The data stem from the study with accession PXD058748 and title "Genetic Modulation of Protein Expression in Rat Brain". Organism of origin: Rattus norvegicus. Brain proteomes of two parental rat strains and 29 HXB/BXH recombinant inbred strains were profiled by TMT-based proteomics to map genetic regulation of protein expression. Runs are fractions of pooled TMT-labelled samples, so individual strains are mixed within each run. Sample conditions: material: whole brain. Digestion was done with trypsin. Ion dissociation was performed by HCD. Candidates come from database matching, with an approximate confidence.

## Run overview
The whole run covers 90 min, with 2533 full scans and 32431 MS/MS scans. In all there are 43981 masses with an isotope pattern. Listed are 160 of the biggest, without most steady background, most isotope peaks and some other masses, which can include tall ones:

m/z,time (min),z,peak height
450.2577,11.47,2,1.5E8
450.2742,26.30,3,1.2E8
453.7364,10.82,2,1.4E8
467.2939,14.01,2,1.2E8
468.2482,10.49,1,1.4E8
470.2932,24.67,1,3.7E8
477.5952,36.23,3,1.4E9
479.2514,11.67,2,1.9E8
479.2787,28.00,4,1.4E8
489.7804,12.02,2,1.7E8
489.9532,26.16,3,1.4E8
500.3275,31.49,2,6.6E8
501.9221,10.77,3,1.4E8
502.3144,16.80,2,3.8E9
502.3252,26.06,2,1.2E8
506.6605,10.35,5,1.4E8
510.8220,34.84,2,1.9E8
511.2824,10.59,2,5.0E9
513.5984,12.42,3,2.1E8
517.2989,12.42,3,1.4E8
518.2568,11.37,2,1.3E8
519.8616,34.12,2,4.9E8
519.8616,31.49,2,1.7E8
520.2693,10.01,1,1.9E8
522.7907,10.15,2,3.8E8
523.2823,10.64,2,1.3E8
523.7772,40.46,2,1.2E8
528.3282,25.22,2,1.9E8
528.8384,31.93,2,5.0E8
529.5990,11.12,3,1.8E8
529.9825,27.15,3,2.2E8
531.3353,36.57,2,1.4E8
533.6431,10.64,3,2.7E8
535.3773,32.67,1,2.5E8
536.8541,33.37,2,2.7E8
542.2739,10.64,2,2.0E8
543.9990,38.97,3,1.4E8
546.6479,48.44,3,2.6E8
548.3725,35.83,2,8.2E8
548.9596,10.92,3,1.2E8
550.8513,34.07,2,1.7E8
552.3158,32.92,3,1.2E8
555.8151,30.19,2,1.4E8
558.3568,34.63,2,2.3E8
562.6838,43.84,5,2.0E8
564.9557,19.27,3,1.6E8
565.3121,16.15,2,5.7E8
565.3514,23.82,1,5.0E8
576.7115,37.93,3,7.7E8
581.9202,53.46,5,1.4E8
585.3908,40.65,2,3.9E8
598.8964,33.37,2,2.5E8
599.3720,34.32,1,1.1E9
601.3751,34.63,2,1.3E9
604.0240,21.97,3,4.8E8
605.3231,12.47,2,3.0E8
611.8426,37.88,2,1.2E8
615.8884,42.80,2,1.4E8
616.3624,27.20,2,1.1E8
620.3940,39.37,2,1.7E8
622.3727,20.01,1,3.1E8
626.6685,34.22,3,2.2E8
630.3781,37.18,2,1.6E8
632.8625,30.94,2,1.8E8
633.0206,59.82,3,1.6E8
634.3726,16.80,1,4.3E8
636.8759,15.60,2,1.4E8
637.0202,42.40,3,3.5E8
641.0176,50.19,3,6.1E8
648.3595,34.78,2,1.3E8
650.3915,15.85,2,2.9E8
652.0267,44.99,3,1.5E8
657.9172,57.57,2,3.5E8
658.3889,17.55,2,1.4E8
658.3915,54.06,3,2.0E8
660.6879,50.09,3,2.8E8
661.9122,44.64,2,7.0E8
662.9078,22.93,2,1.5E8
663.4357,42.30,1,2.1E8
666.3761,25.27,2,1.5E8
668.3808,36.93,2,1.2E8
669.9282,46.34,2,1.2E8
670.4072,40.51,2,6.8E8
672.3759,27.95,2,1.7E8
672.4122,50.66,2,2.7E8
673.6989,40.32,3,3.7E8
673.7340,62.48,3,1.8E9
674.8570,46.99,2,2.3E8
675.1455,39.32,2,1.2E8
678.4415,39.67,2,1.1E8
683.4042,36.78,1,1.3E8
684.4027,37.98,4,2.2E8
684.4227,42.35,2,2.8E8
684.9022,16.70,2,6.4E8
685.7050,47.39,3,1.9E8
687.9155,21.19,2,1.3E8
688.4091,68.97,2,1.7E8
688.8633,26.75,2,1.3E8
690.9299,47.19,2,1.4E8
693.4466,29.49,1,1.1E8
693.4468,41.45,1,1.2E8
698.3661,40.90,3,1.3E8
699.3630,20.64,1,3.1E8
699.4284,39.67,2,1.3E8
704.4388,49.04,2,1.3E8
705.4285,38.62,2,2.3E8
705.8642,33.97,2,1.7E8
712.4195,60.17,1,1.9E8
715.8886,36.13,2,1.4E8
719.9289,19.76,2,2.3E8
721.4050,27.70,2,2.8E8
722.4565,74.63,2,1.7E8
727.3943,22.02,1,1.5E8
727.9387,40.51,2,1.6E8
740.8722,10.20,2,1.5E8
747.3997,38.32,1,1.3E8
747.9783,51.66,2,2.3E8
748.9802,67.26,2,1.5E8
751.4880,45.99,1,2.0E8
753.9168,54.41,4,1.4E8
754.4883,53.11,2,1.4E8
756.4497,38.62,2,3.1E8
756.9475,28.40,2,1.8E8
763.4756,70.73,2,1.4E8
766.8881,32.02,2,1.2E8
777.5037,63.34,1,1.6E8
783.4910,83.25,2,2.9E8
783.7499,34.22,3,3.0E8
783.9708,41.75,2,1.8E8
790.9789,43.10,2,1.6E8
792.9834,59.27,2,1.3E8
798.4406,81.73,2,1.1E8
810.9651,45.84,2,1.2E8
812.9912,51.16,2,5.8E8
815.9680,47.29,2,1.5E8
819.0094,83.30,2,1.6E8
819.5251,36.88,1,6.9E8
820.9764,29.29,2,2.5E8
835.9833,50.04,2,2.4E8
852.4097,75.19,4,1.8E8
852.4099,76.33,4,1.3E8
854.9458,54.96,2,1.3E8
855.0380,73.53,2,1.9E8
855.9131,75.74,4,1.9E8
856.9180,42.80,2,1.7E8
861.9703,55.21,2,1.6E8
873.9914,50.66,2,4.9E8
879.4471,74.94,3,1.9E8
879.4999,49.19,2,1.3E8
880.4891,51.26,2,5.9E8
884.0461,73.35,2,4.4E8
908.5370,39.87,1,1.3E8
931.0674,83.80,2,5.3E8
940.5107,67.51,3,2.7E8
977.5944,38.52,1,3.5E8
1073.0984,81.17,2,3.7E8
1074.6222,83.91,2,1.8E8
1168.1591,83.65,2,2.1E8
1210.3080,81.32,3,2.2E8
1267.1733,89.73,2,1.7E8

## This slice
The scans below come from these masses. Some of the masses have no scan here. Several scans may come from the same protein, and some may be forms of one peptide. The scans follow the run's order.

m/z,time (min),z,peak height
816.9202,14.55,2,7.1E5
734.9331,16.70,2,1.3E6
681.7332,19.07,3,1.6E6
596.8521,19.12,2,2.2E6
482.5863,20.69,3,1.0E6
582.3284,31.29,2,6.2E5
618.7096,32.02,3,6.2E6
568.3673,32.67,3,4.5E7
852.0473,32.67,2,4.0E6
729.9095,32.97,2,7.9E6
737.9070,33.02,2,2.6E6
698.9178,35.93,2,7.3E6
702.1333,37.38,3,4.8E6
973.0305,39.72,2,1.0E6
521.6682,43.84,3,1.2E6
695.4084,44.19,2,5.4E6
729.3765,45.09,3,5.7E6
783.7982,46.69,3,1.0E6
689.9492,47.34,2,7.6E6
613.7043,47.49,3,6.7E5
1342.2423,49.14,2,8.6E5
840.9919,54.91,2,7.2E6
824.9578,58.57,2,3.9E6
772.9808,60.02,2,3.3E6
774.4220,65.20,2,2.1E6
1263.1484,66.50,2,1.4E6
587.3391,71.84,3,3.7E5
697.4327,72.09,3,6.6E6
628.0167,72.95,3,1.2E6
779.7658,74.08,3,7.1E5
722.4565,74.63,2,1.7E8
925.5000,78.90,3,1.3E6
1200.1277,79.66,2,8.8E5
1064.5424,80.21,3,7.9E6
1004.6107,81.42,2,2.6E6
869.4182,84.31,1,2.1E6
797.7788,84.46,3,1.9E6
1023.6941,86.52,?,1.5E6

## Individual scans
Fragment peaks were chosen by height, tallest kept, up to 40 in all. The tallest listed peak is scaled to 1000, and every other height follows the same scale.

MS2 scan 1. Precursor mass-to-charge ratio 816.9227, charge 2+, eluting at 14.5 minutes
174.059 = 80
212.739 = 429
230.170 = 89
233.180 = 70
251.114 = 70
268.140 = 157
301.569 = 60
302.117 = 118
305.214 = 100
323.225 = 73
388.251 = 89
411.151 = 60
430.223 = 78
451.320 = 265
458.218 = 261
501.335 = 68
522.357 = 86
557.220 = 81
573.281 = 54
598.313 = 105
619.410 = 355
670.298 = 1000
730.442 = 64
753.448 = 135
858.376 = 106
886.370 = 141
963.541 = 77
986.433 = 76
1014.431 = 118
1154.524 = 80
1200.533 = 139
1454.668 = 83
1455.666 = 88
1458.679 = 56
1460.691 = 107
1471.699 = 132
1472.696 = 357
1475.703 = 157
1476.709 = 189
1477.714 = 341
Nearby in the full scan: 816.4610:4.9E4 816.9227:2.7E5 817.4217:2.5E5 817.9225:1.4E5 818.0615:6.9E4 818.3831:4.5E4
First choice: [Acetyl]-MQRPDSEQPAK[TMTpro]
Estimated probability: 0.99
Labelled peaks: b1 (174.059), b2 (302.117), tag ion (305.214), a3 (430.223), y1 (451.320), b3 (458.218), y2 (522.357), internal PDSEQ (557.220), y3 (619.410), b5 (670.298), y4-NH3 (730.442), a7 (858.376), b7 (886.370), y6 (963.541), a8 (986.433), b8 (1014.431)

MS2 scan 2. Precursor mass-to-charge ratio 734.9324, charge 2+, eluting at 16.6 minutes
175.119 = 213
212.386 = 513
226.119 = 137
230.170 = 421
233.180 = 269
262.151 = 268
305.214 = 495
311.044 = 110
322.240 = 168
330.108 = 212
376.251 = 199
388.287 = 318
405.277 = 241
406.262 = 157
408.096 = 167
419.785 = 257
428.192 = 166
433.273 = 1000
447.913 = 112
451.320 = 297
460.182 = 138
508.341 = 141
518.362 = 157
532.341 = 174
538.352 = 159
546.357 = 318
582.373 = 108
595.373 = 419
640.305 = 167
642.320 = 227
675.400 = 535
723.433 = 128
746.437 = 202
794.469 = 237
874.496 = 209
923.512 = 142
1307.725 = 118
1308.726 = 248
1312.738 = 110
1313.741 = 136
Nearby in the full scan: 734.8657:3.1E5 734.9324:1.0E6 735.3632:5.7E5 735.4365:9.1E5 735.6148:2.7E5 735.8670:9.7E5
First choice: [TMTpro]-QIEAQGSK[TMTpro]
Estimated probability: 0.99
Labelled peaks: tag ion (305.214), a1 (405.277), b1 (433.273), y1 (451.320), a2 (518.362), y2 (538.352), b2 (546.357), y3 (595.373), b3 (675.400), y4 (723.433), b4 (746.437), y5 (794.469), b5 (874.496), y6 (923.512)

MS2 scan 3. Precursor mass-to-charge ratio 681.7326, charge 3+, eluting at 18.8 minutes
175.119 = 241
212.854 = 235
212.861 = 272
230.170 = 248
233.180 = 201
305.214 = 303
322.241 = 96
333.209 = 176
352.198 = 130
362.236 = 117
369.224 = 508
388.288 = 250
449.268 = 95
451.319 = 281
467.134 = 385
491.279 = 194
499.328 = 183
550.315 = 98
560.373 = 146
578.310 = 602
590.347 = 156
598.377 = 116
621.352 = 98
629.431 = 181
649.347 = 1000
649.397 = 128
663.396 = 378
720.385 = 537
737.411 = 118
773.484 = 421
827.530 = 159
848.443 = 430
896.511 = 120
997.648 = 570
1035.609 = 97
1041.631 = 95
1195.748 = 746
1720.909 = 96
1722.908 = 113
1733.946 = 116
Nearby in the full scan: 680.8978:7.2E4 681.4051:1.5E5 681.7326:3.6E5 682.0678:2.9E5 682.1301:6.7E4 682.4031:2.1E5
First choice: [TMTpro]-GSEAAQPTPVK[TMTpro]PPR
Estimated probability: 0.99
Labelled peaks: y1 (175.119), tag ion (305.214), y3-NH3 (352.198), b1 (362.236), y3 (369.224), b2 (449.268), y6²⁺ (499.328), a3 (550.315), b3 (578.310), y8²⁺ (598.377), a4 (621.352), internal PVK[TMTpro] (629.431), b4 (649.347), b5 (720.385), internal PTPVK[TMTpro] (827.530), b6 (848.443), y6 (997.648), y8 (1195.748)

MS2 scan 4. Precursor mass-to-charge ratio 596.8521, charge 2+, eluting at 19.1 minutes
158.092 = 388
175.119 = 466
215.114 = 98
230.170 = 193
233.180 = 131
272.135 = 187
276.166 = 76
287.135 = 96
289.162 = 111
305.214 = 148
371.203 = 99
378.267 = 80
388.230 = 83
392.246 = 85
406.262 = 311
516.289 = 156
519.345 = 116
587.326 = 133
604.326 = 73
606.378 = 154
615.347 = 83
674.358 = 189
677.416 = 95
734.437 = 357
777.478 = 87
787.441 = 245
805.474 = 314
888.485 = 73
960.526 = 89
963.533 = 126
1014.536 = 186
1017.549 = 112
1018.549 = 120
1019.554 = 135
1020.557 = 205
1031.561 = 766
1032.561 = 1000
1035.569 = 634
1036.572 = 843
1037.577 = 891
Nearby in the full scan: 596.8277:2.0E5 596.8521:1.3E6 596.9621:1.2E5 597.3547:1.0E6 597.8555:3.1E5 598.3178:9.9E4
First choice: [TMTpro]-TLSAGAVGGR
Estimated probability: 0.99
Labelled peaks: y1-NH3 (158.092), y1 (175.119), y2-NH3 (215.114), y3-NH3 (272.135), internal SAGA (287.135), y3 (289.162), tag ion (305.214), y4-NH3 (371.203), a1 (378.267), y4 (388.230), b1 (406.262), y6 (516.289), b2 (519.345), y7 (587.326), b3 (606.378), y8 (674.358), b4 (677.416), b5 (734.437), a6 (777.478), y9 (787.441), b6 (805.474)

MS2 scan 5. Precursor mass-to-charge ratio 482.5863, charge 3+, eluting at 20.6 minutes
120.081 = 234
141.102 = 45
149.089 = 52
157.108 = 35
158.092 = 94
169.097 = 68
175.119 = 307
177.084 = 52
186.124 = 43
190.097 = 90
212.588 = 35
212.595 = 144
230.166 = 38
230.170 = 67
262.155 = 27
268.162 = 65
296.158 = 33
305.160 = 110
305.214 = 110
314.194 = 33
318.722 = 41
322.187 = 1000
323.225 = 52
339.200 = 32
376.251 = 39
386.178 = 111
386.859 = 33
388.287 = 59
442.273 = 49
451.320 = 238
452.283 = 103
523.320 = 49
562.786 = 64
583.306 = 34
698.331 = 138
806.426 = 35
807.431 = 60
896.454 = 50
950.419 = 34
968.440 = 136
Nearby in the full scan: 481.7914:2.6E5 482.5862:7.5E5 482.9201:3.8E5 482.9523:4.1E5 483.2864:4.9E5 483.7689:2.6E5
First choice: [TMTpro]-FATDRNDFR
Estimated probability: 0.70
Competing matches: none of these, probability 0.30
Labelled peaks: imm(F) (120.081), y1-H2O (157.108), y1-NH3 (158.092), y1 (175.119), y2-NH3 (305.160), tag ion (305.214), y2 (322.187), internal DRN (386.178), b1 (452.283), b2 (523.320), b7²⁺ (562.786)

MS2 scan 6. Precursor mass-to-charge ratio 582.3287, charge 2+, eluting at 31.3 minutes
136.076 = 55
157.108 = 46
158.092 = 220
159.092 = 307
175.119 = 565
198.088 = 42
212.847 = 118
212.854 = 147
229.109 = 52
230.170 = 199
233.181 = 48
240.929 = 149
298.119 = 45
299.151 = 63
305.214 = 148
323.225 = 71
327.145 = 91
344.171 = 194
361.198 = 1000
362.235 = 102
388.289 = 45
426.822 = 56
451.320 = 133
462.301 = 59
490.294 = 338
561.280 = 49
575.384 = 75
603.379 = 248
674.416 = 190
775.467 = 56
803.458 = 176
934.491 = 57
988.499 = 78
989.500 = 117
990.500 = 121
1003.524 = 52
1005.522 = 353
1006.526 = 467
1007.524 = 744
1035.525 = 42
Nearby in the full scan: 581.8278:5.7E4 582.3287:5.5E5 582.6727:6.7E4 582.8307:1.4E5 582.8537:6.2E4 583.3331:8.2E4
First choice: [TMTpro]-GQLAEWR
Estimated probability: 0.99
Labelled peaks: y1-H2O (157.108), y1-NH3 (158.092), imm(W) (159.092), y1 (175.119), tag ion (305.214), y2-NH3 (344.171), y2 (361.198), b1 (362.235), a2 (462.301), b2 (490.294), y4 (561.280), a3 (575.384), b3 (603.379), b4 (674.416), a5 (775.467), b5 (803.458)

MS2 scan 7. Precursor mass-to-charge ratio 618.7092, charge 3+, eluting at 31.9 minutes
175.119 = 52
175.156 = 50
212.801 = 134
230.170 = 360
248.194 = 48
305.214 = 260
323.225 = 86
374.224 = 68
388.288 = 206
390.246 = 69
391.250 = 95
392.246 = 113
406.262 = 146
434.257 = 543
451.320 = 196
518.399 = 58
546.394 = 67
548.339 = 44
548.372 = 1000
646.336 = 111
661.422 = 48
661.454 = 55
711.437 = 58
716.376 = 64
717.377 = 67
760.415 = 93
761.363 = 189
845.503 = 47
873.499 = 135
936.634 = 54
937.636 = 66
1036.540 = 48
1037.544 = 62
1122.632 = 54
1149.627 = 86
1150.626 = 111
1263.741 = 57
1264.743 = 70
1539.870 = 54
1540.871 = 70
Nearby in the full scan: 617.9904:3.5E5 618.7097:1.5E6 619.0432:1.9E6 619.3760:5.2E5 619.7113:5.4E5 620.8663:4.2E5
First choice: [TMTpro]-EPDDK[TMTpro]IPK[TMTpro]
Estimated probability: 0.99
Labelled peaks: tag ion (305.214), a1 (406.262), b1 (434.257), y1 (451.320), internal K[TMTpro]I-CO (518.399), internal K[TMTpro]I (546.394), internal DK[TMTpro] (548.339), y2 (548.372), b3 (646.336), internal DK[TMTpro]I (661.422), y3 (661.454), internal PDDK[TMTpro] (760.415), b4 (761.363), internal PDDK[TMTpro]I (873.499)

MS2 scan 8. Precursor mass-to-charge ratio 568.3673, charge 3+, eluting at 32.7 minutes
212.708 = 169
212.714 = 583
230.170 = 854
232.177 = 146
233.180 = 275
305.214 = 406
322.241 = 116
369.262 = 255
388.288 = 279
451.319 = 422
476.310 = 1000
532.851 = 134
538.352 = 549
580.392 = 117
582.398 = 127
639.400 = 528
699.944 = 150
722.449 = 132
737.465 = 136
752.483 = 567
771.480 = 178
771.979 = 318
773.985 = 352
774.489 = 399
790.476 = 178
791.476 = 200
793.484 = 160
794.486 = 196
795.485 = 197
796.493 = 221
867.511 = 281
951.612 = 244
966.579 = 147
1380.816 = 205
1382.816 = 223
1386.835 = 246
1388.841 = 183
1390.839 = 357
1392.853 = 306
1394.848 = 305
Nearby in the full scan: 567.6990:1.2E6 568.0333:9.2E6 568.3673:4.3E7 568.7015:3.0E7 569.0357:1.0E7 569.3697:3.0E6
First choice: [TMTpro]-K[TMTpro]VDITSK[TMTpro]
Estimated probability: 0.99
Labelled peaks: tag ion (305.214), b1²⁺ (369.262), y1 (451.319), b3²⁺ (476.310), b4²⁺ (532.851), y2 (538.352), y3 (639.400), y4 (752.483), y5 (867.511), b3 (951.612), y6 (966.579)

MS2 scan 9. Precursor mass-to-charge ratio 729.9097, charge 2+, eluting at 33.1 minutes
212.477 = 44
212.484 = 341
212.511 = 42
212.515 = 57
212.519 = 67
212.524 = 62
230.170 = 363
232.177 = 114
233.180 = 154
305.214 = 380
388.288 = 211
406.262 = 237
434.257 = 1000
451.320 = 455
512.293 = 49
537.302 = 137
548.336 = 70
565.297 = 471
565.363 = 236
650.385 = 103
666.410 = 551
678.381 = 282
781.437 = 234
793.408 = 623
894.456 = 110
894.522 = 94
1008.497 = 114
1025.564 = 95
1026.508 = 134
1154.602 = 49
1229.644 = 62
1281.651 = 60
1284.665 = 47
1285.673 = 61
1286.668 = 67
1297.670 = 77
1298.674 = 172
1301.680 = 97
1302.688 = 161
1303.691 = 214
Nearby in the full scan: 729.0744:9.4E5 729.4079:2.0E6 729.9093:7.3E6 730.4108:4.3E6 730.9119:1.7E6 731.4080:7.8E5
First choice: [TMTpro]-EMLDTNK[TMTpro]
Estimated probability: 0.99
Labelled peaks: tag ion (305.214), a1 (406.262), b1 (434.257), y1 (451.320), a2 (537.302), y2-NH3 (548.336), b2 (565.297), y2 (565.363), a3 (650.385), y3 (666.410), b3 (678.381), y4 (781.437), b4 (793.408), b5 (894.456), y5 (894.522), b6 (1008.497), y6 (1025.564)

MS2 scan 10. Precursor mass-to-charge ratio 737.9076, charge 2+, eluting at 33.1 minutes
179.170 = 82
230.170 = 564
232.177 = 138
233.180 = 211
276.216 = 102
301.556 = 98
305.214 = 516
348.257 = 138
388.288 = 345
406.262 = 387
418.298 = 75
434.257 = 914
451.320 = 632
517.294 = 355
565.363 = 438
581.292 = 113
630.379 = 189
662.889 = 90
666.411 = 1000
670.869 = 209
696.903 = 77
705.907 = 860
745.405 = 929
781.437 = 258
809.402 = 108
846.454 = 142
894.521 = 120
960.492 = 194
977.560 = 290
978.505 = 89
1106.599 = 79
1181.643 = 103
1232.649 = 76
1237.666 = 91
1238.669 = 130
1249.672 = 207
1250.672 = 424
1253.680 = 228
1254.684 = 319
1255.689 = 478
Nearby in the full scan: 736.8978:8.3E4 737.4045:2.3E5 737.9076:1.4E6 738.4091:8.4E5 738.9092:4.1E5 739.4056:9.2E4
Compared with scan 9, the neutral mass is about 16.00 Da heavier. The peaks in common include that scan's b1, y1, y2, y3, y4 and y5. Shifted by that mass: that scan's b2 to 581.292, b4 to 809.402.
First choice: [TMTpro]-EM[Oxidation]LDTNK[TMTpro]
Estimated probability: 0.99
Labelled peaks: tag ion (305.214), a1 (406.262), b1 (434.257), y1 (451.320), b2-CH4SO (517.294), y2 (565.363), b2 (581.292), b3-CH4SO (630.379), y3 (666.411), prec-CH4SO²⁺ (705.907), b4-CH4SO (745.405), y4 (781.437), b4 (809.402), b5-CH4SO (846.454), y5 (894.521), b6-CH4SO (960.492), y6-CH4SO (977.560)

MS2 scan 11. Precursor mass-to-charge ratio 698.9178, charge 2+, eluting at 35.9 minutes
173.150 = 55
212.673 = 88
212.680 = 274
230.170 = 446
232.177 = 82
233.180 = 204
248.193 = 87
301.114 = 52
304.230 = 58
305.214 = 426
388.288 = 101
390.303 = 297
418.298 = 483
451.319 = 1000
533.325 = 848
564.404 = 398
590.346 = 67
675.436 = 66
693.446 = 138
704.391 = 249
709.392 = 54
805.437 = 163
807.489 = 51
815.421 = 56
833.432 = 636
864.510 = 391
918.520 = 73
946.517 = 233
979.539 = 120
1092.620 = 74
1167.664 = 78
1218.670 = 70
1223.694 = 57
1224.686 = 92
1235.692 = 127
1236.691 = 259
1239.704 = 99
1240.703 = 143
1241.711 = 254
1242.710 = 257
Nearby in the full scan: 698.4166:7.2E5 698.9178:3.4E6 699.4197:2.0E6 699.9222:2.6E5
First choice: [TMTpro]-LDGNEIK[TMTpro]
Estimated probability: 0.99
Labelled peaks: internal GNE (301.114), tag ion (305.214), a1 (390.303), b1 (418.298), y1 (451.319), b2 (533.325), y2 (564.404), b3 (590.346), y3-H2O (675.436), y3 (693.446), b4 (704.391), a5 (805.437), y4 (807.489), b5-H2O (815.421), b5 (833.432), y5 (864.510), a6 (918.520), b6 (946.517), y6 (979.539)

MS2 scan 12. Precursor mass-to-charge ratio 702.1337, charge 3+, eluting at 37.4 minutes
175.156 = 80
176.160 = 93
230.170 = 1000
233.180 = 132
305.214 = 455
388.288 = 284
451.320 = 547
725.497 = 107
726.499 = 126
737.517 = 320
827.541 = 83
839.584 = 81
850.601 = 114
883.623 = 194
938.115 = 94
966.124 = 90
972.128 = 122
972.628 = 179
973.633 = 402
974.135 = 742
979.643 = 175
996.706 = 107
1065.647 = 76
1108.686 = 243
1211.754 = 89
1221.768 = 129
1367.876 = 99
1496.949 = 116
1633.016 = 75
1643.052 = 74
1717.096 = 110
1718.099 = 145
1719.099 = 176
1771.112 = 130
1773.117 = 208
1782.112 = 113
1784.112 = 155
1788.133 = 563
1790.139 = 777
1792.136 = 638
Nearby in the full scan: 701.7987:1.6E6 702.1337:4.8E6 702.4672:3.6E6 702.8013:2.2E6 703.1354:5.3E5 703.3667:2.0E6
First choice: [TMTpro]-K[TMTpro]LEEIK[TMTpro]K[TMTpro]
Estimated probability: 0.50
Competing matches: [TMTpro]-K[TMTpro]IEELK[TMTpro]K[TMTpro], probability 0.50
Mass alone cannot separate the I and L versions.
Labelled peaks for the first candidate: tag ion (305.214), y1 (451.320), b1 (737.517), b6²⁺ (827.541), b2 (850.601), y2 (883.623), b3 (979.643), y3 (996.706), b4 (1108.686), b5 (1221.768), y6 (1367.876)

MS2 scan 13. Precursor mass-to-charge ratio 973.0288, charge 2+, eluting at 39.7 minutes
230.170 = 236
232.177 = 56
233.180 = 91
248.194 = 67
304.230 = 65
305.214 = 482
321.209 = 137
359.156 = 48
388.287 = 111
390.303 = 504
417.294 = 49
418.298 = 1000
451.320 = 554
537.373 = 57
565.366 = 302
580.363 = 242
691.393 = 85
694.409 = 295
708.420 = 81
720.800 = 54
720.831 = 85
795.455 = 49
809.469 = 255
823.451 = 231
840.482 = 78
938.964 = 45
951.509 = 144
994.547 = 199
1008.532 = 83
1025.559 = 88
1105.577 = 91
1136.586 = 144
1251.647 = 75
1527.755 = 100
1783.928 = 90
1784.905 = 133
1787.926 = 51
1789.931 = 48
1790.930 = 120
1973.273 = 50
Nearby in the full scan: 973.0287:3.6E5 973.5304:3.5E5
First choice: [TMTpro]-IFEEQGQTQEK[TMTpro]
Estimated probability: 0.99
Labelled peaks: tag ion (305.214), internal TQE (359.156), a1 (390.303), b1 (418.298), y1 (451.320), a2 (537.373), b2 (565.366), y2 (580.363), y3-NH3 (691.393), b3 (694.409), y3 (708.420), a4 (795.455), y4 (809.469), b4 (823.451), b5 (951.509), y6 (994.547), b6 (1008.532), y7-NH3 (1105.577), b7 (1136.586), y8 (1251.647), y10 (1527.755)

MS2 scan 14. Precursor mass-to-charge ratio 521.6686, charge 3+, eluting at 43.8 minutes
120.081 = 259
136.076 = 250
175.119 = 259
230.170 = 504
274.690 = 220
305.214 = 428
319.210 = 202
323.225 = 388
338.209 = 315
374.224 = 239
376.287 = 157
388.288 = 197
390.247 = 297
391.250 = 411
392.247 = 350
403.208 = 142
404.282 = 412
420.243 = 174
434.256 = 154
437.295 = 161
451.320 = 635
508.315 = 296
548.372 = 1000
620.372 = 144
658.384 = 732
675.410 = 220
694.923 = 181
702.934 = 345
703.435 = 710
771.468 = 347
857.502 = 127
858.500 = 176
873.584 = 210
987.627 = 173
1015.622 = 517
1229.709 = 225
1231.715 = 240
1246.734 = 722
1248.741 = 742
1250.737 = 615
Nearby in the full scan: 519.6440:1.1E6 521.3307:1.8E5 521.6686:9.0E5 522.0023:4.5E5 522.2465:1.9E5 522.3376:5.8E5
First choice: [TMTpro]-VRDLLNPK[TMTpro]
Estimated probability: 0.95
Labelled peaks: y2²⁺ (274.690), tag ion (305.214), b3²⁺ (338.209), a1 (376.287), b1 (404.282), y1 (451.320), b6²⁺ (508.315), y2 (548.372), b3-NH3 (658.384), b3 (675.410), b4-NH3 (771.468), a6 (987.627), b6 (1015.622)

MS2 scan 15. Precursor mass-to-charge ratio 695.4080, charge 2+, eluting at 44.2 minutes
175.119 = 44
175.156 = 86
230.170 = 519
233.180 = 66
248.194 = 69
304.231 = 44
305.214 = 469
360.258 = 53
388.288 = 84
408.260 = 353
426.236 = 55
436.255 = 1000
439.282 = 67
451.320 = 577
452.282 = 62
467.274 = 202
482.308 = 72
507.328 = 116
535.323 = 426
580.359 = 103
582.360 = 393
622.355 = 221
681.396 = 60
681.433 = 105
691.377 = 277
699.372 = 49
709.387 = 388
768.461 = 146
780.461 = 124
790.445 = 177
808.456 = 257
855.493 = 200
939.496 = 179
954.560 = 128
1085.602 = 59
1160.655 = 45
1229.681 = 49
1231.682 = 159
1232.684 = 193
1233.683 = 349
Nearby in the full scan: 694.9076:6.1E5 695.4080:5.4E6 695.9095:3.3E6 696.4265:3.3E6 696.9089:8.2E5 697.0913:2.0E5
First choice: [TMTpro]-MVSSVMK[TMTpro]
Estimated probability: 0.99
Labelled peaks: tag ion (305.214), a1 (408.260), b1 (436.255), y1 (451.320), a2 (507.328), b2 (535.323), y2 (582.360), b3 (622.355), a4 (681.396), y3 (681.433), b4-H2O (691.377), b4 (709.387), y4 (768.461), a5 (780.461), b5-H2O (790.445), b5 (808.456), y5 (855.493), b6 (939.496), y6 (954.560)

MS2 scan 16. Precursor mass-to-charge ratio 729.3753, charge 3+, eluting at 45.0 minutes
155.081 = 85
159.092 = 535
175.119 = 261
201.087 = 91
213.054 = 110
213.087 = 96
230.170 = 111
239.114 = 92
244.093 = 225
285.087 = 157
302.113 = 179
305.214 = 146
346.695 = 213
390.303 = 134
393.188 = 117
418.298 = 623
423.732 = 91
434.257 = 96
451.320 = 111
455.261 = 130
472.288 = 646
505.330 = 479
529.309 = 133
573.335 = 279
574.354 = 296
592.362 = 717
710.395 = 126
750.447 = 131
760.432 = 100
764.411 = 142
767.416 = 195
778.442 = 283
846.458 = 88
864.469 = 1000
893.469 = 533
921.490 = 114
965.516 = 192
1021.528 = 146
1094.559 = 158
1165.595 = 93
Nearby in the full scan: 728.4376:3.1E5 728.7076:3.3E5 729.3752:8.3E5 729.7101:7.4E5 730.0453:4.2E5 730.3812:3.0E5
First choice: [TMTpro]-LSSWDQAETPGHTPSLR
Estimated probability: 0.99
Labelled peaks: internal PG (155.081), imm(W) (159.092), y1 (175.119), internal AE (201.087), internal HT (239.114), internal DQ (244.093), internal WD (302.113), tag ion (305.214), y6-H2O²⁺ (346.695), a1 (390.303), internal TPGH (393.188), b1 (418.298), y8-H2O²⁺ (423.732), y4-NH3 (455.261), y4 (472.288), b2 (505.330), y5 (573.335), b3-H2O (574.354), b3 (592.362), y6 (710.395), a4 (750.447), b4-H2O (760.432), y7 (767.416), b4 (778.442), y8-H2O (846.458), y8 (864.469), b5 (893.469), y9 (965.516), b6 (1021.528), y10 (1094.559), y11 (1165.595)

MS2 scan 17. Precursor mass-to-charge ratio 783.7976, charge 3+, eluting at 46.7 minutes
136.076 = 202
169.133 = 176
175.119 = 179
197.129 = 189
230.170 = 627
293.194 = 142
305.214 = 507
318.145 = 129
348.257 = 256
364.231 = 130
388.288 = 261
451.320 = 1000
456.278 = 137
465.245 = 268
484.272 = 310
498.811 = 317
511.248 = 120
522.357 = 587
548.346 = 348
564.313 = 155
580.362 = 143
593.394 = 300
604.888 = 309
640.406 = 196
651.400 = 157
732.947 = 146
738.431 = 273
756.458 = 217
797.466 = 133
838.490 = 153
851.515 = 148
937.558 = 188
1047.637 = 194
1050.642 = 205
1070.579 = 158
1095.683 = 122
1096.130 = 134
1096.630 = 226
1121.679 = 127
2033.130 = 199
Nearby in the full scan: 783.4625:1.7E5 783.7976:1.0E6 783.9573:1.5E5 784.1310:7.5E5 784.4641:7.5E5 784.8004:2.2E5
First choice: [TMTpro]-C[Carbamidomethyl]VK[TMTpro]VLAGQEYAAK[TMTpro]
Estimated probability: 0.99
Labelled peaks: imm(Y) (136.076), tag ion (305.214), y1 (451.320), b1 (465.245), b3²⁺ (498.811), y2 (522.357), b4²⁺ (548.346), b2 (564.313), y3 (593.394), b5²⁺ (604.888), b6²⁺ (640.406), b8²⁺ (732.947), y4 (756.458), b9²⁺ (797.466), y7 (1070.579), b4 (1095.683)

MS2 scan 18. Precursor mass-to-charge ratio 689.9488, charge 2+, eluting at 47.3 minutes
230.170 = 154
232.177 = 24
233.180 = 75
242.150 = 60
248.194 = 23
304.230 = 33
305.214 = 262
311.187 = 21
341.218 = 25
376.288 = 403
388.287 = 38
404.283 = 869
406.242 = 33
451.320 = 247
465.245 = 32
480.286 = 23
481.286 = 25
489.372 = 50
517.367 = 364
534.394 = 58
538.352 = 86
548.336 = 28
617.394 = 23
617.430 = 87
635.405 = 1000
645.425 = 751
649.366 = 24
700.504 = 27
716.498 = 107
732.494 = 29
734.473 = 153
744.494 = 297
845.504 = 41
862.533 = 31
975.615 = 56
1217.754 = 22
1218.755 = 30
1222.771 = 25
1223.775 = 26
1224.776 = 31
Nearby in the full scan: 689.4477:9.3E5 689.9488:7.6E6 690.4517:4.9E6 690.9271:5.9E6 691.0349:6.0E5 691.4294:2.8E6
First choice: [TMTpro]-VIQVPSK[TMTpro]
Estimated probability: 0.99
Labelled peaks: internal IQ (242.150), tag ion (305.214), internal IQV (341.218), a1 (376.288), b1 (404.283), y1 (451.320), a2 (489.372), b2 (517.367), y2 (538.352), y3-H2O (617.394), a3 (617.430), y3 (635.405), b3 (645.425), a4 (716.498), y4 (734.473), b4 (744.494), y5-NH3 (845.504), y5 (862.533), y6 (975.615)

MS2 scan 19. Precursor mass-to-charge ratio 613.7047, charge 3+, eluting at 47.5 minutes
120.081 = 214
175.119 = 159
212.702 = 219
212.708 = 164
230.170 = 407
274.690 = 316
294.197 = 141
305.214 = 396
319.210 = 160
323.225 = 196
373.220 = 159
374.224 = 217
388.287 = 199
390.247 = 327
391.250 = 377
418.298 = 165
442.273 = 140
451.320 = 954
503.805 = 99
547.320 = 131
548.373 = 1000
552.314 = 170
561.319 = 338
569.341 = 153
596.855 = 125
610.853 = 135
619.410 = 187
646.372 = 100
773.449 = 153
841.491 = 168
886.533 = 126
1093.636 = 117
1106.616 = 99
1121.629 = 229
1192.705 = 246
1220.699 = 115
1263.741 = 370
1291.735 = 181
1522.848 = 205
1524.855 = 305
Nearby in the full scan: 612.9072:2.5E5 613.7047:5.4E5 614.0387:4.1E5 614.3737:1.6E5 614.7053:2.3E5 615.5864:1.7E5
First choice: [TMTpro]-LRESLMSVAPK[TMTpro]
Estimated probability: 0.99
Labelled peaks: y2²⁺ (274.690), tag ion (305.214), b1 (418.298), y1 (451.320), y2 (548.373), b7-H2O²⁺ (552.314), b7²⁺ (561.319), b8²⁺ (610.853), y3 (619.410), b9²⁺ (646.372), b4-NH3 (773.449), b5-NH3 (886.533), a7 (1093.636), b7 (1121.629), a8 (1192.705), b8 (1220.699), a9 (1263.741), b9 (1291.735)

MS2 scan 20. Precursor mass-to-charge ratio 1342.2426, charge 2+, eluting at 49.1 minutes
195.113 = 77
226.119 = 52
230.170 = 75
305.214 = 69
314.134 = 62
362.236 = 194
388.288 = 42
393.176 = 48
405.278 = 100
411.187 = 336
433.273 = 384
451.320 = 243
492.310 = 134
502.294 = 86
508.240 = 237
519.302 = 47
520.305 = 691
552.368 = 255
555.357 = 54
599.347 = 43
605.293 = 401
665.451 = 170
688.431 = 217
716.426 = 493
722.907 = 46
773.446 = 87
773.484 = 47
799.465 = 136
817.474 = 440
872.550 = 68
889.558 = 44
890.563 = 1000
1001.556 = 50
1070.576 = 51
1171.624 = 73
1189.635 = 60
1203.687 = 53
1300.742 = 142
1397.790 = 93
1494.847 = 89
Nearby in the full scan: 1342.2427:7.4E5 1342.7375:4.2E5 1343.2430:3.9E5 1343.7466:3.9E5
First choice: [TMTpro]-GASPVTPSSTPPPPTDPQLTK[TMTpro]
Estimated probability: 0.99
Labelled peaks: internal PP (195.113), internal PQ (226.119), tag ion (305.214), internal PTD (314.134), b1 (362.236), a2 (405.278), internal PPTD (411.187), b2 (433.273), y1 (451.320), a3 (492.310), b3-H2O (502.294), internal PPPTD (508.240), b3 (520.305), y2 (552.368), b4-H2O (599.347), internal PPPPTD (605.293), y3 (665.451), a5 (688.431), b5 (716.426), b6-H2O (799.465), b6 (817.474), y5-H2O (872.550), y5 (890.563), b8 (1001.556), b9-H2O (1070.576), b10-H2O (1171.624), b10 (1189.635), y8 (1203.687), y9 (1300.742), y10 (1397.790), y11 (1494.847)

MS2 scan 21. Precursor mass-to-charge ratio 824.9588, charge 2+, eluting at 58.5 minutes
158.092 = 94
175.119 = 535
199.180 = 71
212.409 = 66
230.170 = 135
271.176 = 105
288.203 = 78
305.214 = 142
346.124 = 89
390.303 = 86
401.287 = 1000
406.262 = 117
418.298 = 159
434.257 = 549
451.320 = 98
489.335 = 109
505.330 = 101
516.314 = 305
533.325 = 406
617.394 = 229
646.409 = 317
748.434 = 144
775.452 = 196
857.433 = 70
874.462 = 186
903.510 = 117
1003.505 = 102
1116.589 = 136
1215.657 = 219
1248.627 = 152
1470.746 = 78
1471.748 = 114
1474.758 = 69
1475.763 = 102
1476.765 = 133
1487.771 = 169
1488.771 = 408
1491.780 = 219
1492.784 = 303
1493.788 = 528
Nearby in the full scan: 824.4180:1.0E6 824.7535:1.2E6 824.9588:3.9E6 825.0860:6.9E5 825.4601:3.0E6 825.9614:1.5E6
First choice: [TMTpro]-EVIEQTEDIIR
Estimated probability: 0.99
Labelled peaks: y1-NH3 (158.092), y1 (175.119), y2-NH3 (271.176), y2 (288.203), tag ion (305.214), internal TED (346.124), y3 (401.287), a1 (406.262), b1 (434.257), a2 (505.330), y4 (516.314), b2 (533.325), b3 (646.409), b4 (775.452), y7-NH3 (857.433), y7 (874.462), b5 (903.510), y8 (1003.505), y9 (1116.589), y10 (1215.657), b8 (1248.627)

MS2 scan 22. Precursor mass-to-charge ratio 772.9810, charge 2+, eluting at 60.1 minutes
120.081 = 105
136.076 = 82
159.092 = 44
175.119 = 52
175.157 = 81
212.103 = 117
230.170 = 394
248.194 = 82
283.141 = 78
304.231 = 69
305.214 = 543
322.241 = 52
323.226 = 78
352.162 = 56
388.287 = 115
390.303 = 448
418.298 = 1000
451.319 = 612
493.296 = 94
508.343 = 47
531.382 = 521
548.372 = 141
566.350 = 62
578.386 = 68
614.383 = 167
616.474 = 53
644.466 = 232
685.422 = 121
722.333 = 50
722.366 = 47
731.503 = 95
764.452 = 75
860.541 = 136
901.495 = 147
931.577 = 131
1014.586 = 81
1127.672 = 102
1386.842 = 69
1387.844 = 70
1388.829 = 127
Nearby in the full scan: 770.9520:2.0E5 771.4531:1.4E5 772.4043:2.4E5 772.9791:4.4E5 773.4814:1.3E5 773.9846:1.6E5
First choice: [TMTpro]-ILISEAYK[TMTpro]
Estimated probability: 0.99
Labelled peaks: imm(Y) (136.076), tag ion (305.214), a1 (390.303), b1 (418.298), y1 (451.319), b2 (531.382), y2 (614.383), a3 (616.474), b3 (644.466), y3 (685.422), b4 (731.503), b5 (860.541), y5 (901.495), b6 (931.577), y6 (1014.586), y7 (1127.672)

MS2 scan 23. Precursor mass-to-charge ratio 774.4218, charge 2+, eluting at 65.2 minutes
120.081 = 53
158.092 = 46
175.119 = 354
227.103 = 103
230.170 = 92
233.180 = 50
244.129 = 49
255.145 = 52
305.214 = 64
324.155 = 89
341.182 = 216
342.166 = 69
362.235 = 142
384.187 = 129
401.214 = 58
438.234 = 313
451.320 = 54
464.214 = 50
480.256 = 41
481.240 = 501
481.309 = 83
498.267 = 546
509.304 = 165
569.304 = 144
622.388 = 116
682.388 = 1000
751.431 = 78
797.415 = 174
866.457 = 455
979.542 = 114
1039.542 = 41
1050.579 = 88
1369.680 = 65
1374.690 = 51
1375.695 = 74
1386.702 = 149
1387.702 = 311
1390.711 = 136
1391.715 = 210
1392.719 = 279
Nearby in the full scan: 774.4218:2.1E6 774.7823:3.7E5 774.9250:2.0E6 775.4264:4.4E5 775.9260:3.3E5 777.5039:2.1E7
First choice: [TMTpro]-GFLEDLAPPER
Estimated probability: 0.99
Labelled peaks: imm(F) (120.081), y1-NH3 (158.092), y1 (175.119), internal PE (227.103), tag ion (305.214), internal PPE (324.155), b1 (362.235), y3-NH3 (384.187), y3 (401.214), y4-H2O (480.256), y4-NH3 (481.240), a2 (481.309), y4 (498.267), b2 (509.304), y5 (569.304), b3 (622.388), y6 (682.388), b4 (751.431), y7 (797.415), b5 (866.457), b6 (979.542), y9 (1039.542), b7 (1050.579)

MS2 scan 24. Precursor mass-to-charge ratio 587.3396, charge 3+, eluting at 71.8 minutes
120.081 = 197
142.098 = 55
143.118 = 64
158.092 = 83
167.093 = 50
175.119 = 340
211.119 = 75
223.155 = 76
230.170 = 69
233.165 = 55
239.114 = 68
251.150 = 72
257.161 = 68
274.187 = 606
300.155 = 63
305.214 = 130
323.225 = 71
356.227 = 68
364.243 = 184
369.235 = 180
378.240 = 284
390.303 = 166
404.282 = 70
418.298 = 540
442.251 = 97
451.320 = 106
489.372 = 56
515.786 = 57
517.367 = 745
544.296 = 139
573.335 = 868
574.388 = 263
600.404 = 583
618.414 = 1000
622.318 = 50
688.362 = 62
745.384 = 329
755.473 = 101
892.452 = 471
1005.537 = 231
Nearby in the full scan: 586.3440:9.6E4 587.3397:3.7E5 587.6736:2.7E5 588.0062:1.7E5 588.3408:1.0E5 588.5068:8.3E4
First choice: [TMTpro]-LVTHLFGDGLEVR
Estimated probability: 0.99
Labelled peaks: imm(F) (120.081), y1-NH3 (158.092), y1 (175.119), internal TH-CO (211.119), internal HL-CO (223.155), internal TH (239.114), internal HL (251.150), y2-NH3 (257.161), y2 (274.187), internal GLE (300.155), tag ion (305.214), b4-H2O²⁺ (369.235), b4²⁺ (378.240), a1 (390.303), b1 (418.298), a2 (489.372), b2 (517.367), y5 (573.335), b3-H2O (600.404), b3 (618.414), y6 (688.362), y7 (745.384), b4 (755.473), y8 (892.452), y9 (1005.537)

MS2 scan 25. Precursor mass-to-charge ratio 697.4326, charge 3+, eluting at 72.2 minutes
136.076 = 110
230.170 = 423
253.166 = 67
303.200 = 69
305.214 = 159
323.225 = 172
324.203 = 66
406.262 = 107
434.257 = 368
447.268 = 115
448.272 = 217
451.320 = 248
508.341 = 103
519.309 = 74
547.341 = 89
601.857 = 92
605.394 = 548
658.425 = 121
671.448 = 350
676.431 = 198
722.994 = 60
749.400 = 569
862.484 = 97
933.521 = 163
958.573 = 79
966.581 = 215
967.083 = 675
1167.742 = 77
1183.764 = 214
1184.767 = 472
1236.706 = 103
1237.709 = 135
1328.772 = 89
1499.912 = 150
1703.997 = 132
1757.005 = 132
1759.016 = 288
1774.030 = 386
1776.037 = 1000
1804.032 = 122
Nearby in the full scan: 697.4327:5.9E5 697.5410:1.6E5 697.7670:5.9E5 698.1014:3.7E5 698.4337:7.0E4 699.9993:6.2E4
First choice: [TMTpro]-ELSDIALRIVAPGK[TMTpro]
Estimated probability: 0.99
Labelled peaks: y3²⁺ (303.200), tag ion (305.214), a1 (406.262), b1 (434.257), y1 (451.320), y2 (508.341), b2 (547.341), b8²⁺ (601.857), y3 (605.394), y4-H2O (658.425), y10²⁺ (671.448), y4 (676.431), b4 (749.400), b5 (862.484), b6 (933.521)

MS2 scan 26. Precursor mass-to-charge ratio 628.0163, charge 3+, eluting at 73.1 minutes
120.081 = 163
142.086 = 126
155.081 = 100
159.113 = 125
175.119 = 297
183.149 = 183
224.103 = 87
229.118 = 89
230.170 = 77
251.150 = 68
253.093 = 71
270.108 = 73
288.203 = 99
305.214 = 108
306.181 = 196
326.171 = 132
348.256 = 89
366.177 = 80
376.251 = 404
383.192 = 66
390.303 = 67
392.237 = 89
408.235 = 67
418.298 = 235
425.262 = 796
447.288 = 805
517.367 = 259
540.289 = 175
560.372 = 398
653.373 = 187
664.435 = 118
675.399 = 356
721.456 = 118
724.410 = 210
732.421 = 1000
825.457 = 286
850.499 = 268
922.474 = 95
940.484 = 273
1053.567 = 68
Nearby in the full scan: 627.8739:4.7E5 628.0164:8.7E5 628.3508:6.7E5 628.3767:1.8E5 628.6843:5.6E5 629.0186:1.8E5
First choice: [TMTpro]-AALDGPLDTALDHLR
Estimated probability: 0.99
Labelled peaks: internal GP (155.081), y1 (175.119), internal LD (229.118), internal HL (251.150), internal DH (253.093), internal DGP (270.108), y2 (288.203), tag ion (305.214), internal PLD (326.171), a1 (348.256), internal LDH (366.177), b1 (376.251), internal LDGP (383.192), y3-NH3 (408.235), y3 (425.262), b2 (447.288), y4 (540.289), b3 (560.372), y5 (653.373), b4 (675.399), y6 (724.410), b5 (732.421), y7 (825.457), y8-H2O (922.474), y8 (940.484), y9 (1053.567)

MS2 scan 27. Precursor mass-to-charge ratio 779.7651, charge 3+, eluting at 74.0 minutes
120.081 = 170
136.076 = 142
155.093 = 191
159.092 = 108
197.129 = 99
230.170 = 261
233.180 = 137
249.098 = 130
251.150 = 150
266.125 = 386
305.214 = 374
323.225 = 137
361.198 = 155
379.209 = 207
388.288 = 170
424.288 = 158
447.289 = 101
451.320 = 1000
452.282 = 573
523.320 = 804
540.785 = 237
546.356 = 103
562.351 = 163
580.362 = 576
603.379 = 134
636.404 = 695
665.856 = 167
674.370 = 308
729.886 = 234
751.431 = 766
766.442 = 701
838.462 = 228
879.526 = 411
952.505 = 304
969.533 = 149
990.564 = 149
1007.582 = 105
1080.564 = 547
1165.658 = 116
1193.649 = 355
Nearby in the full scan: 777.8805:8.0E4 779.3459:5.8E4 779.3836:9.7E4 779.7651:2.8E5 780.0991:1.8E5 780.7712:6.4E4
First choice: [TMTpro]-FAIDSNQLHQLWEK[TMTpro]
Estimated probability: 0.99
Labelled peaks: imm(F) (120.081), imm(W) (159.092), internal LH (251.150), internal HQ (266.125), tag ion (305.214), internal QLH (379.209), a1 (424.288), y1 (451.320), b1 (452.282), b2 (523.320), y2-H2O (562.351), y2 (580.362), b3 (636.404), b9²⁺ (665.856), b10²⁺ (729.886), b4 (751.431), y3 (766.442), b5 (838.462), y4 (879.526), b6 (952.505), y5-NH3 (990.564), y5 (1007.582), b7 (1080.564), a8 (1165.658), b8 (1193.649)

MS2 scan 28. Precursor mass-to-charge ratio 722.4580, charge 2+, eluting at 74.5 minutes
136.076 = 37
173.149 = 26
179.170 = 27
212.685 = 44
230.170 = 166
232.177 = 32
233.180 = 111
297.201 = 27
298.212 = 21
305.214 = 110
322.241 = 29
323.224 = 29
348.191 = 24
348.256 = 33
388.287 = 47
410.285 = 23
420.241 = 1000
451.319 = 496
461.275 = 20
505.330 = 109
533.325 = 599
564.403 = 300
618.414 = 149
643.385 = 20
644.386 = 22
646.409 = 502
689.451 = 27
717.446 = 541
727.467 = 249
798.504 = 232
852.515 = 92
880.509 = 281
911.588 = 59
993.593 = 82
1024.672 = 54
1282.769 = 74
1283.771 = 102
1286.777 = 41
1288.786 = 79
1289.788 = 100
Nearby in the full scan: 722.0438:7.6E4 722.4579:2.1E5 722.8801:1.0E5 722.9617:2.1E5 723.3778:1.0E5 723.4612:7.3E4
First choice: [TMTpro]-DLLFSIK[TMTpro]
Estimated probability: 0.95
Labelled peaks: tag ion (305.214), internal LFS (348.191), b1 (420.241), y1 (451.319), internal LLFS (461.275), a2 (505.330), b2 (533.325), y2 (564.403), a3 (618.414), b3 (646.409), y4 (798.504), a5 (852.515), b5 (880.509), y5 (911.588), b6 (993.593), y6 (1024.672)

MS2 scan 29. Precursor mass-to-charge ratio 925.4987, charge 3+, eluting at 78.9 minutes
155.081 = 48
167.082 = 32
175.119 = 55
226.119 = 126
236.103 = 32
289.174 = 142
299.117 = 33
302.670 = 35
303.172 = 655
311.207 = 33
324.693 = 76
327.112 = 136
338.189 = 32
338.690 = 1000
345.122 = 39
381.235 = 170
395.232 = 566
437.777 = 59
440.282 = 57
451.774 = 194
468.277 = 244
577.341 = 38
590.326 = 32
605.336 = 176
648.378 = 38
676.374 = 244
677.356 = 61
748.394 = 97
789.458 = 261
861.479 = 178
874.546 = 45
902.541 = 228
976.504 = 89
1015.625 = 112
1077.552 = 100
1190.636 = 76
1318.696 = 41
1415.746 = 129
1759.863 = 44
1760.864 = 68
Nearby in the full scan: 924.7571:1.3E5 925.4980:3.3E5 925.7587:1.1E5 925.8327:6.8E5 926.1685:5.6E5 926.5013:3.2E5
First choice: [TMTpro]-YHALLIPSC[Carbamidomethyl]PGALTDLASSGSLAR
Estimated probability: 0.99
Labelled peaks: internal PG (155.081), y1 (175.119), internal PGA (226.119), b2²⁺ (303.172), internal PSC[Carbamidomethyl]-H2O (327.112), b3²⁺ (338.690), internal PSC[Carbamidomethyl] (345.122), b4²⁺ (395.232), a1 (440.282), b5²⁺ (451.774), b1 (468.277), a2 (577.341), y6 (590.326), b2 (605.336), a3 (648.378), b3 (676.374), y7 (677.356), y8 (748.394), b4 (789.458), y9 (861.479), a5 (874.546), b5 (902.541), y10 (976.504), b6 (1015.625), y11 (1077.552), y12 (1190.636), y14 (1318.696), y15 (1415.746), y18 (1759.863), y18 M+1 (1760.864)

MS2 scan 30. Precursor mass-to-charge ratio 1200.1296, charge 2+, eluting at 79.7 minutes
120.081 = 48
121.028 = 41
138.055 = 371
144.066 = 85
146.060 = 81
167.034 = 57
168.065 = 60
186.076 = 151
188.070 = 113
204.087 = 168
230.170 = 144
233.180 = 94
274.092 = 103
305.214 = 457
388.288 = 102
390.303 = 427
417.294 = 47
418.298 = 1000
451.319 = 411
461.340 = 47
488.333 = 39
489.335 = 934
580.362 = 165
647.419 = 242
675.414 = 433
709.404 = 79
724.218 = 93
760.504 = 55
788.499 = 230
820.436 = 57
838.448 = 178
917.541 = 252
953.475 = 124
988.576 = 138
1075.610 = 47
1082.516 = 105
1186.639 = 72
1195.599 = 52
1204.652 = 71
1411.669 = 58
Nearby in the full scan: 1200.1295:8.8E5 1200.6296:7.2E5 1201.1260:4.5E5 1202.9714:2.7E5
First choice: [TMTpro]-LAWLEASEIEDEEEK[TMTpro]
Estimated probability: 0.99
Labelled peaks: tag ion (305.214), a1 (390.303), b1 (418.298), y1 (451.319), a2 (461.340), b2 (489.335), y2 (580.362), a3 (647.419), b3 (675.414), y3 (709.404), a4 (760.504), b4 (788.499), y4-H2O (820.436), y4 (838.448), b5 (917.541), y5 (953.475), b6 (988.576), b7 (1075.610), y6 (1082.516), b8-H2O (1186.639), y7 (1195.599), b8 (1204.652), y9 (1411.669)

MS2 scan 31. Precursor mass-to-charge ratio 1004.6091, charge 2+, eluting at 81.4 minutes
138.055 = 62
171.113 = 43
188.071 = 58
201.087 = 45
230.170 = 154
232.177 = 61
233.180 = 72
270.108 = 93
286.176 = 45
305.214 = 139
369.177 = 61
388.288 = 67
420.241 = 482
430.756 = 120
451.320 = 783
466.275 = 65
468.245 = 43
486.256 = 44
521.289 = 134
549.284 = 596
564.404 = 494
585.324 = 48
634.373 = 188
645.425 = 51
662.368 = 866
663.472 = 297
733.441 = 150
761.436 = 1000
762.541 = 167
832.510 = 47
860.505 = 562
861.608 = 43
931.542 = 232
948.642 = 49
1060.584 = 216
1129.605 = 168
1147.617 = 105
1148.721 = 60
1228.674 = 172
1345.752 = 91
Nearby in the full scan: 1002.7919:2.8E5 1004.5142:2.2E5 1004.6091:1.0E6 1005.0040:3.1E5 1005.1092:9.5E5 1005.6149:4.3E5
First choice: [TMTpro]-DELVVAESVVVIK[TMTpro]
Estimated probability: 0.65
Competing matches: [TMTpro]-DEIVVAESVVVIK[TMTpro], probability 0.30
Mass alone cannot separate the I and L versions.
Labelled peaks for the first candidate: internal VA (171.113), internal AE (201.087), internal SVV (286.176), tag ion (305.214), b1 (420.241), y1 (451.320), a2 (521.289), b2 (549.284), y2 (564.404), a3 (634.373), b3 (662.368), y3 (663.472), a4 (733.441), b4 (761.436), y4 (762.541), a5 (832.510), b5 (860.505), y5 (861.608), b6 (931.542), y6 (948.642), b7 (1060.584), b8-H2O (1129.605), b8 (1147.617), y8 (1148.721), b9-H2O (1228.674), b10 (1345.752)

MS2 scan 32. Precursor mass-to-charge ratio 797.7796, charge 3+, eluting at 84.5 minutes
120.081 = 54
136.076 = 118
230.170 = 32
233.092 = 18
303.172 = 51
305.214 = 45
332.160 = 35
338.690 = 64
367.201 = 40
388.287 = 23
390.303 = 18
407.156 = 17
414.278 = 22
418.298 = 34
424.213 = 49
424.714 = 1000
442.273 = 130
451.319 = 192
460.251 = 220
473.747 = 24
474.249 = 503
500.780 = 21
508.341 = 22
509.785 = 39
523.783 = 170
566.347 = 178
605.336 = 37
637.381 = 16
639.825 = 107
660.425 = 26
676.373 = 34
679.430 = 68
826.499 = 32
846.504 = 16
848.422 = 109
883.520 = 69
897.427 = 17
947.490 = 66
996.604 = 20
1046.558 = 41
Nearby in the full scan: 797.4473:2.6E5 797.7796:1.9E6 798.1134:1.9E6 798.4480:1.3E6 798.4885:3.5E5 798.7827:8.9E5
First choice: [TMTpro]-HYAGDVVYSVIGFIDK[TMTpro]
Estimated probability: 0.99
Labelled peaks: imm(F) (120.081), imm(Y) (136.076), b2²⁺ (303.172), tag ion (305.214), b3²⁺ (338.690), b4²⁺ (367.201), internal YAGD (407.156), a1 (414.278), b5²⁺ (424.714), b1 (442.273), y1 (451.319), b6²⁺ (474.249), b7²⁺ (523.783), y2 (566.347), b2 (605.336), b9-H2O²⁺ (639.825), b3 (676.373), y3 (679.430), y4 (826.499), b5 (848.422), y5 (883.520), b6 (947.490), y6 (996.604), b7 (1046.558)

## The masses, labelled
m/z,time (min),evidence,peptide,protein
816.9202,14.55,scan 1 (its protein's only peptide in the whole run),[Acetyl]-MQRPDSEQPAK[TMTpro],Samhd1 (rests on one peptide)
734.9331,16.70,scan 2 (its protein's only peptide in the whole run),[TMTpro]-QIEAQGSK[TMTpro],Ppie (rests on one peptide)
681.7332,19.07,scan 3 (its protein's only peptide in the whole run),[TMTpro]-GSEAAQPTPVK[TMTpro]PPR,Cavin3 (rests on one peptide)
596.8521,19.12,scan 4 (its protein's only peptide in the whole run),[TMTpro]-TLSAGAVGGR,Shisa6 (rests on one peptide)
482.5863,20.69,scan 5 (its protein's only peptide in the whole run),[TMTpro]-FATDRNDFR (uncertain),"Tomm6, if the peptide is right (rests on one peptide)"
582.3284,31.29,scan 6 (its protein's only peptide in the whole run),[TMTpro]-GQLAEWR,Irgq (rests on one peptide)
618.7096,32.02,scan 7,[TMTpro]-EPDDK[TMTpro]IPK[TMTpro],Pfkp
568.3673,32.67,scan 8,[TMTpro]-K[TMTpro]VDITSK[TMTpro],Sh3gl1
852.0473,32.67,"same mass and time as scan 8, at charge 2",[TMTpro]-K[TMTpro]VDITSK[TMTpro],Sh3gl1
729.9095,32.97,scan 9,[TMTpro]-EMLDTNK[TMTpro],Ap3b2
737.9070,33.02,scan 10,[TMTpro]-EM[Oxidation]LDTNK[TMTpro],Ap3b2
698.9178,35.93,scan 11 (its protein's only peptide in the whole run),[TMTpro]-LDGNEIK[TMTpro],Fmod (rests on one peptide)
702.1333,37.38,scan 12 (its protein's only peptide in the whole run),[TMTpro]-K[TMTpro]LEEIK[TMTpro]K[TMTpro] (I or L uncertain),Ankhd1 (rests on one peptide)
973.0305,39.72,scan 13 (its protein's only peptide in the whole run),[TMTpro]-IFEEQGQTQEK[TMTpro],Pik3r2 (rests on one peptide)
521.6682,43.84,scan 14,[TMTpro]-VRDLLNPK[TMTpro],Kif1a (or a close relative)
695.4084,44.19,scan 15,[TMTpro]-MVSSVMK[TMTpro],Hpca (or a close relative)
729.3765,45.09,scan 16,[TMTpro]-LSSWDQAETPGHTPSLR,Sf3b1
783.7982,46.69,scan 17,[TMTpro]-C[Carbamidomethyl]VK[TMTpro]VLAGQEYAAK[TMTpro],Camk2a
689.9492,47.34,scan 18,[TMTpro]-VIQVPSK[TMTpro],Selenbp1
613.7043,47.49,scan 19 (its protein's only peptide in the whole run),[TMTpro]-LRESLMSVAPK[TMTpro],Abat (rests on one peptide)
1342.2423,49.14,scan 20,[TMTpro]-GASPVTPSSTPPPPTDPQLTK[TMTpro],Cep170b
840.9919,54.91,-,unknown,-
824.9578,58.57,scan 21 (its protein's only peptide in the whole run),[TMTpro]-EVIEQTEDIIR,Exoc6 (rests on one peptide)
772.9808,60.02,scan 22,[TMTpro]-ILISEAYK[TMTpro],Afg3l2
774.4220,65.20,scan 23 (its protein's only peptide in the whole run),[TMTpro]-GFLEDLAPPER,Nup98 (rests on one peptide)
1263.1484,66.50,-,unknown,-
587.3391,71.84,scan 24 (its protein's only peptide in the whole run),[TMTpro]-LVTHLFGDGLEVR,Fars2 (rests on one peptide)
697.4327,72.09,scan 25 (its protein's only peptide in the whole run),[TMTpro]-ELSDIALRIVAPGK[TMTpro],Aldoc (rests on one peptide)
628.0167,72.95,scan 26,[TMTpro]-AALDGPLDTALDHLR,Kif1a
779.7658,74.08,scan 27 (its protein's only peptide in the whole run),[TMTpro]-FAIDSNQLHQLWEK[TMTpro],Inpp5j (rests on one peptide)
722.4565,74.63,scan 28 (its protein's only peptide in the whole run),[TMTpro]-DLLFSIK[TMTpro],"RCG37539, isoform CRA_b (A6KIC2) (rests on one peptide)"
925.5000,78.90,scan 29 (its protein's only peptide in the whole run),[TMTpro]-YHALLIPSC[Carbamidomethyl]PGALTDLASSGSLAR,Gatd1 (rests on one peptide)
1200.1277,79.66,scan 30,[TMTpro]-LAWLEASEIEDEEEK[TMTpro],Arap1
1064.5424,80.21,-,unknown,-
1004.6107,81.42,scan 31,[TMTpro]-DELVVAESVVVIK[TMTpro] (I or L uncertain),Ap3b2
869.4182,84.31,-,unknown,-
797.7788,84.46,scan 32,[TMTpro]-HYAGDVVYSVIGFIDK[TMTpro],Myo1d
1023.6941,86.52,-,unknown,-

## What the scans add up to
- Scans 9, 10 and 31: 2 peptides of AP-3 complex subunit beta (Ap3b2, A0ABK0LE23). These scans cover residues 87-93 and 502-514 of its 1125 residues.
- Scans 14 and 26: 2 peptides of Kinesin-like protein KIF1A (Kif1a, F1M4A4). These scans cover residues 154-161 and 989-1003 of its 1707 residues. 1 of the peptides could also come from a close relative.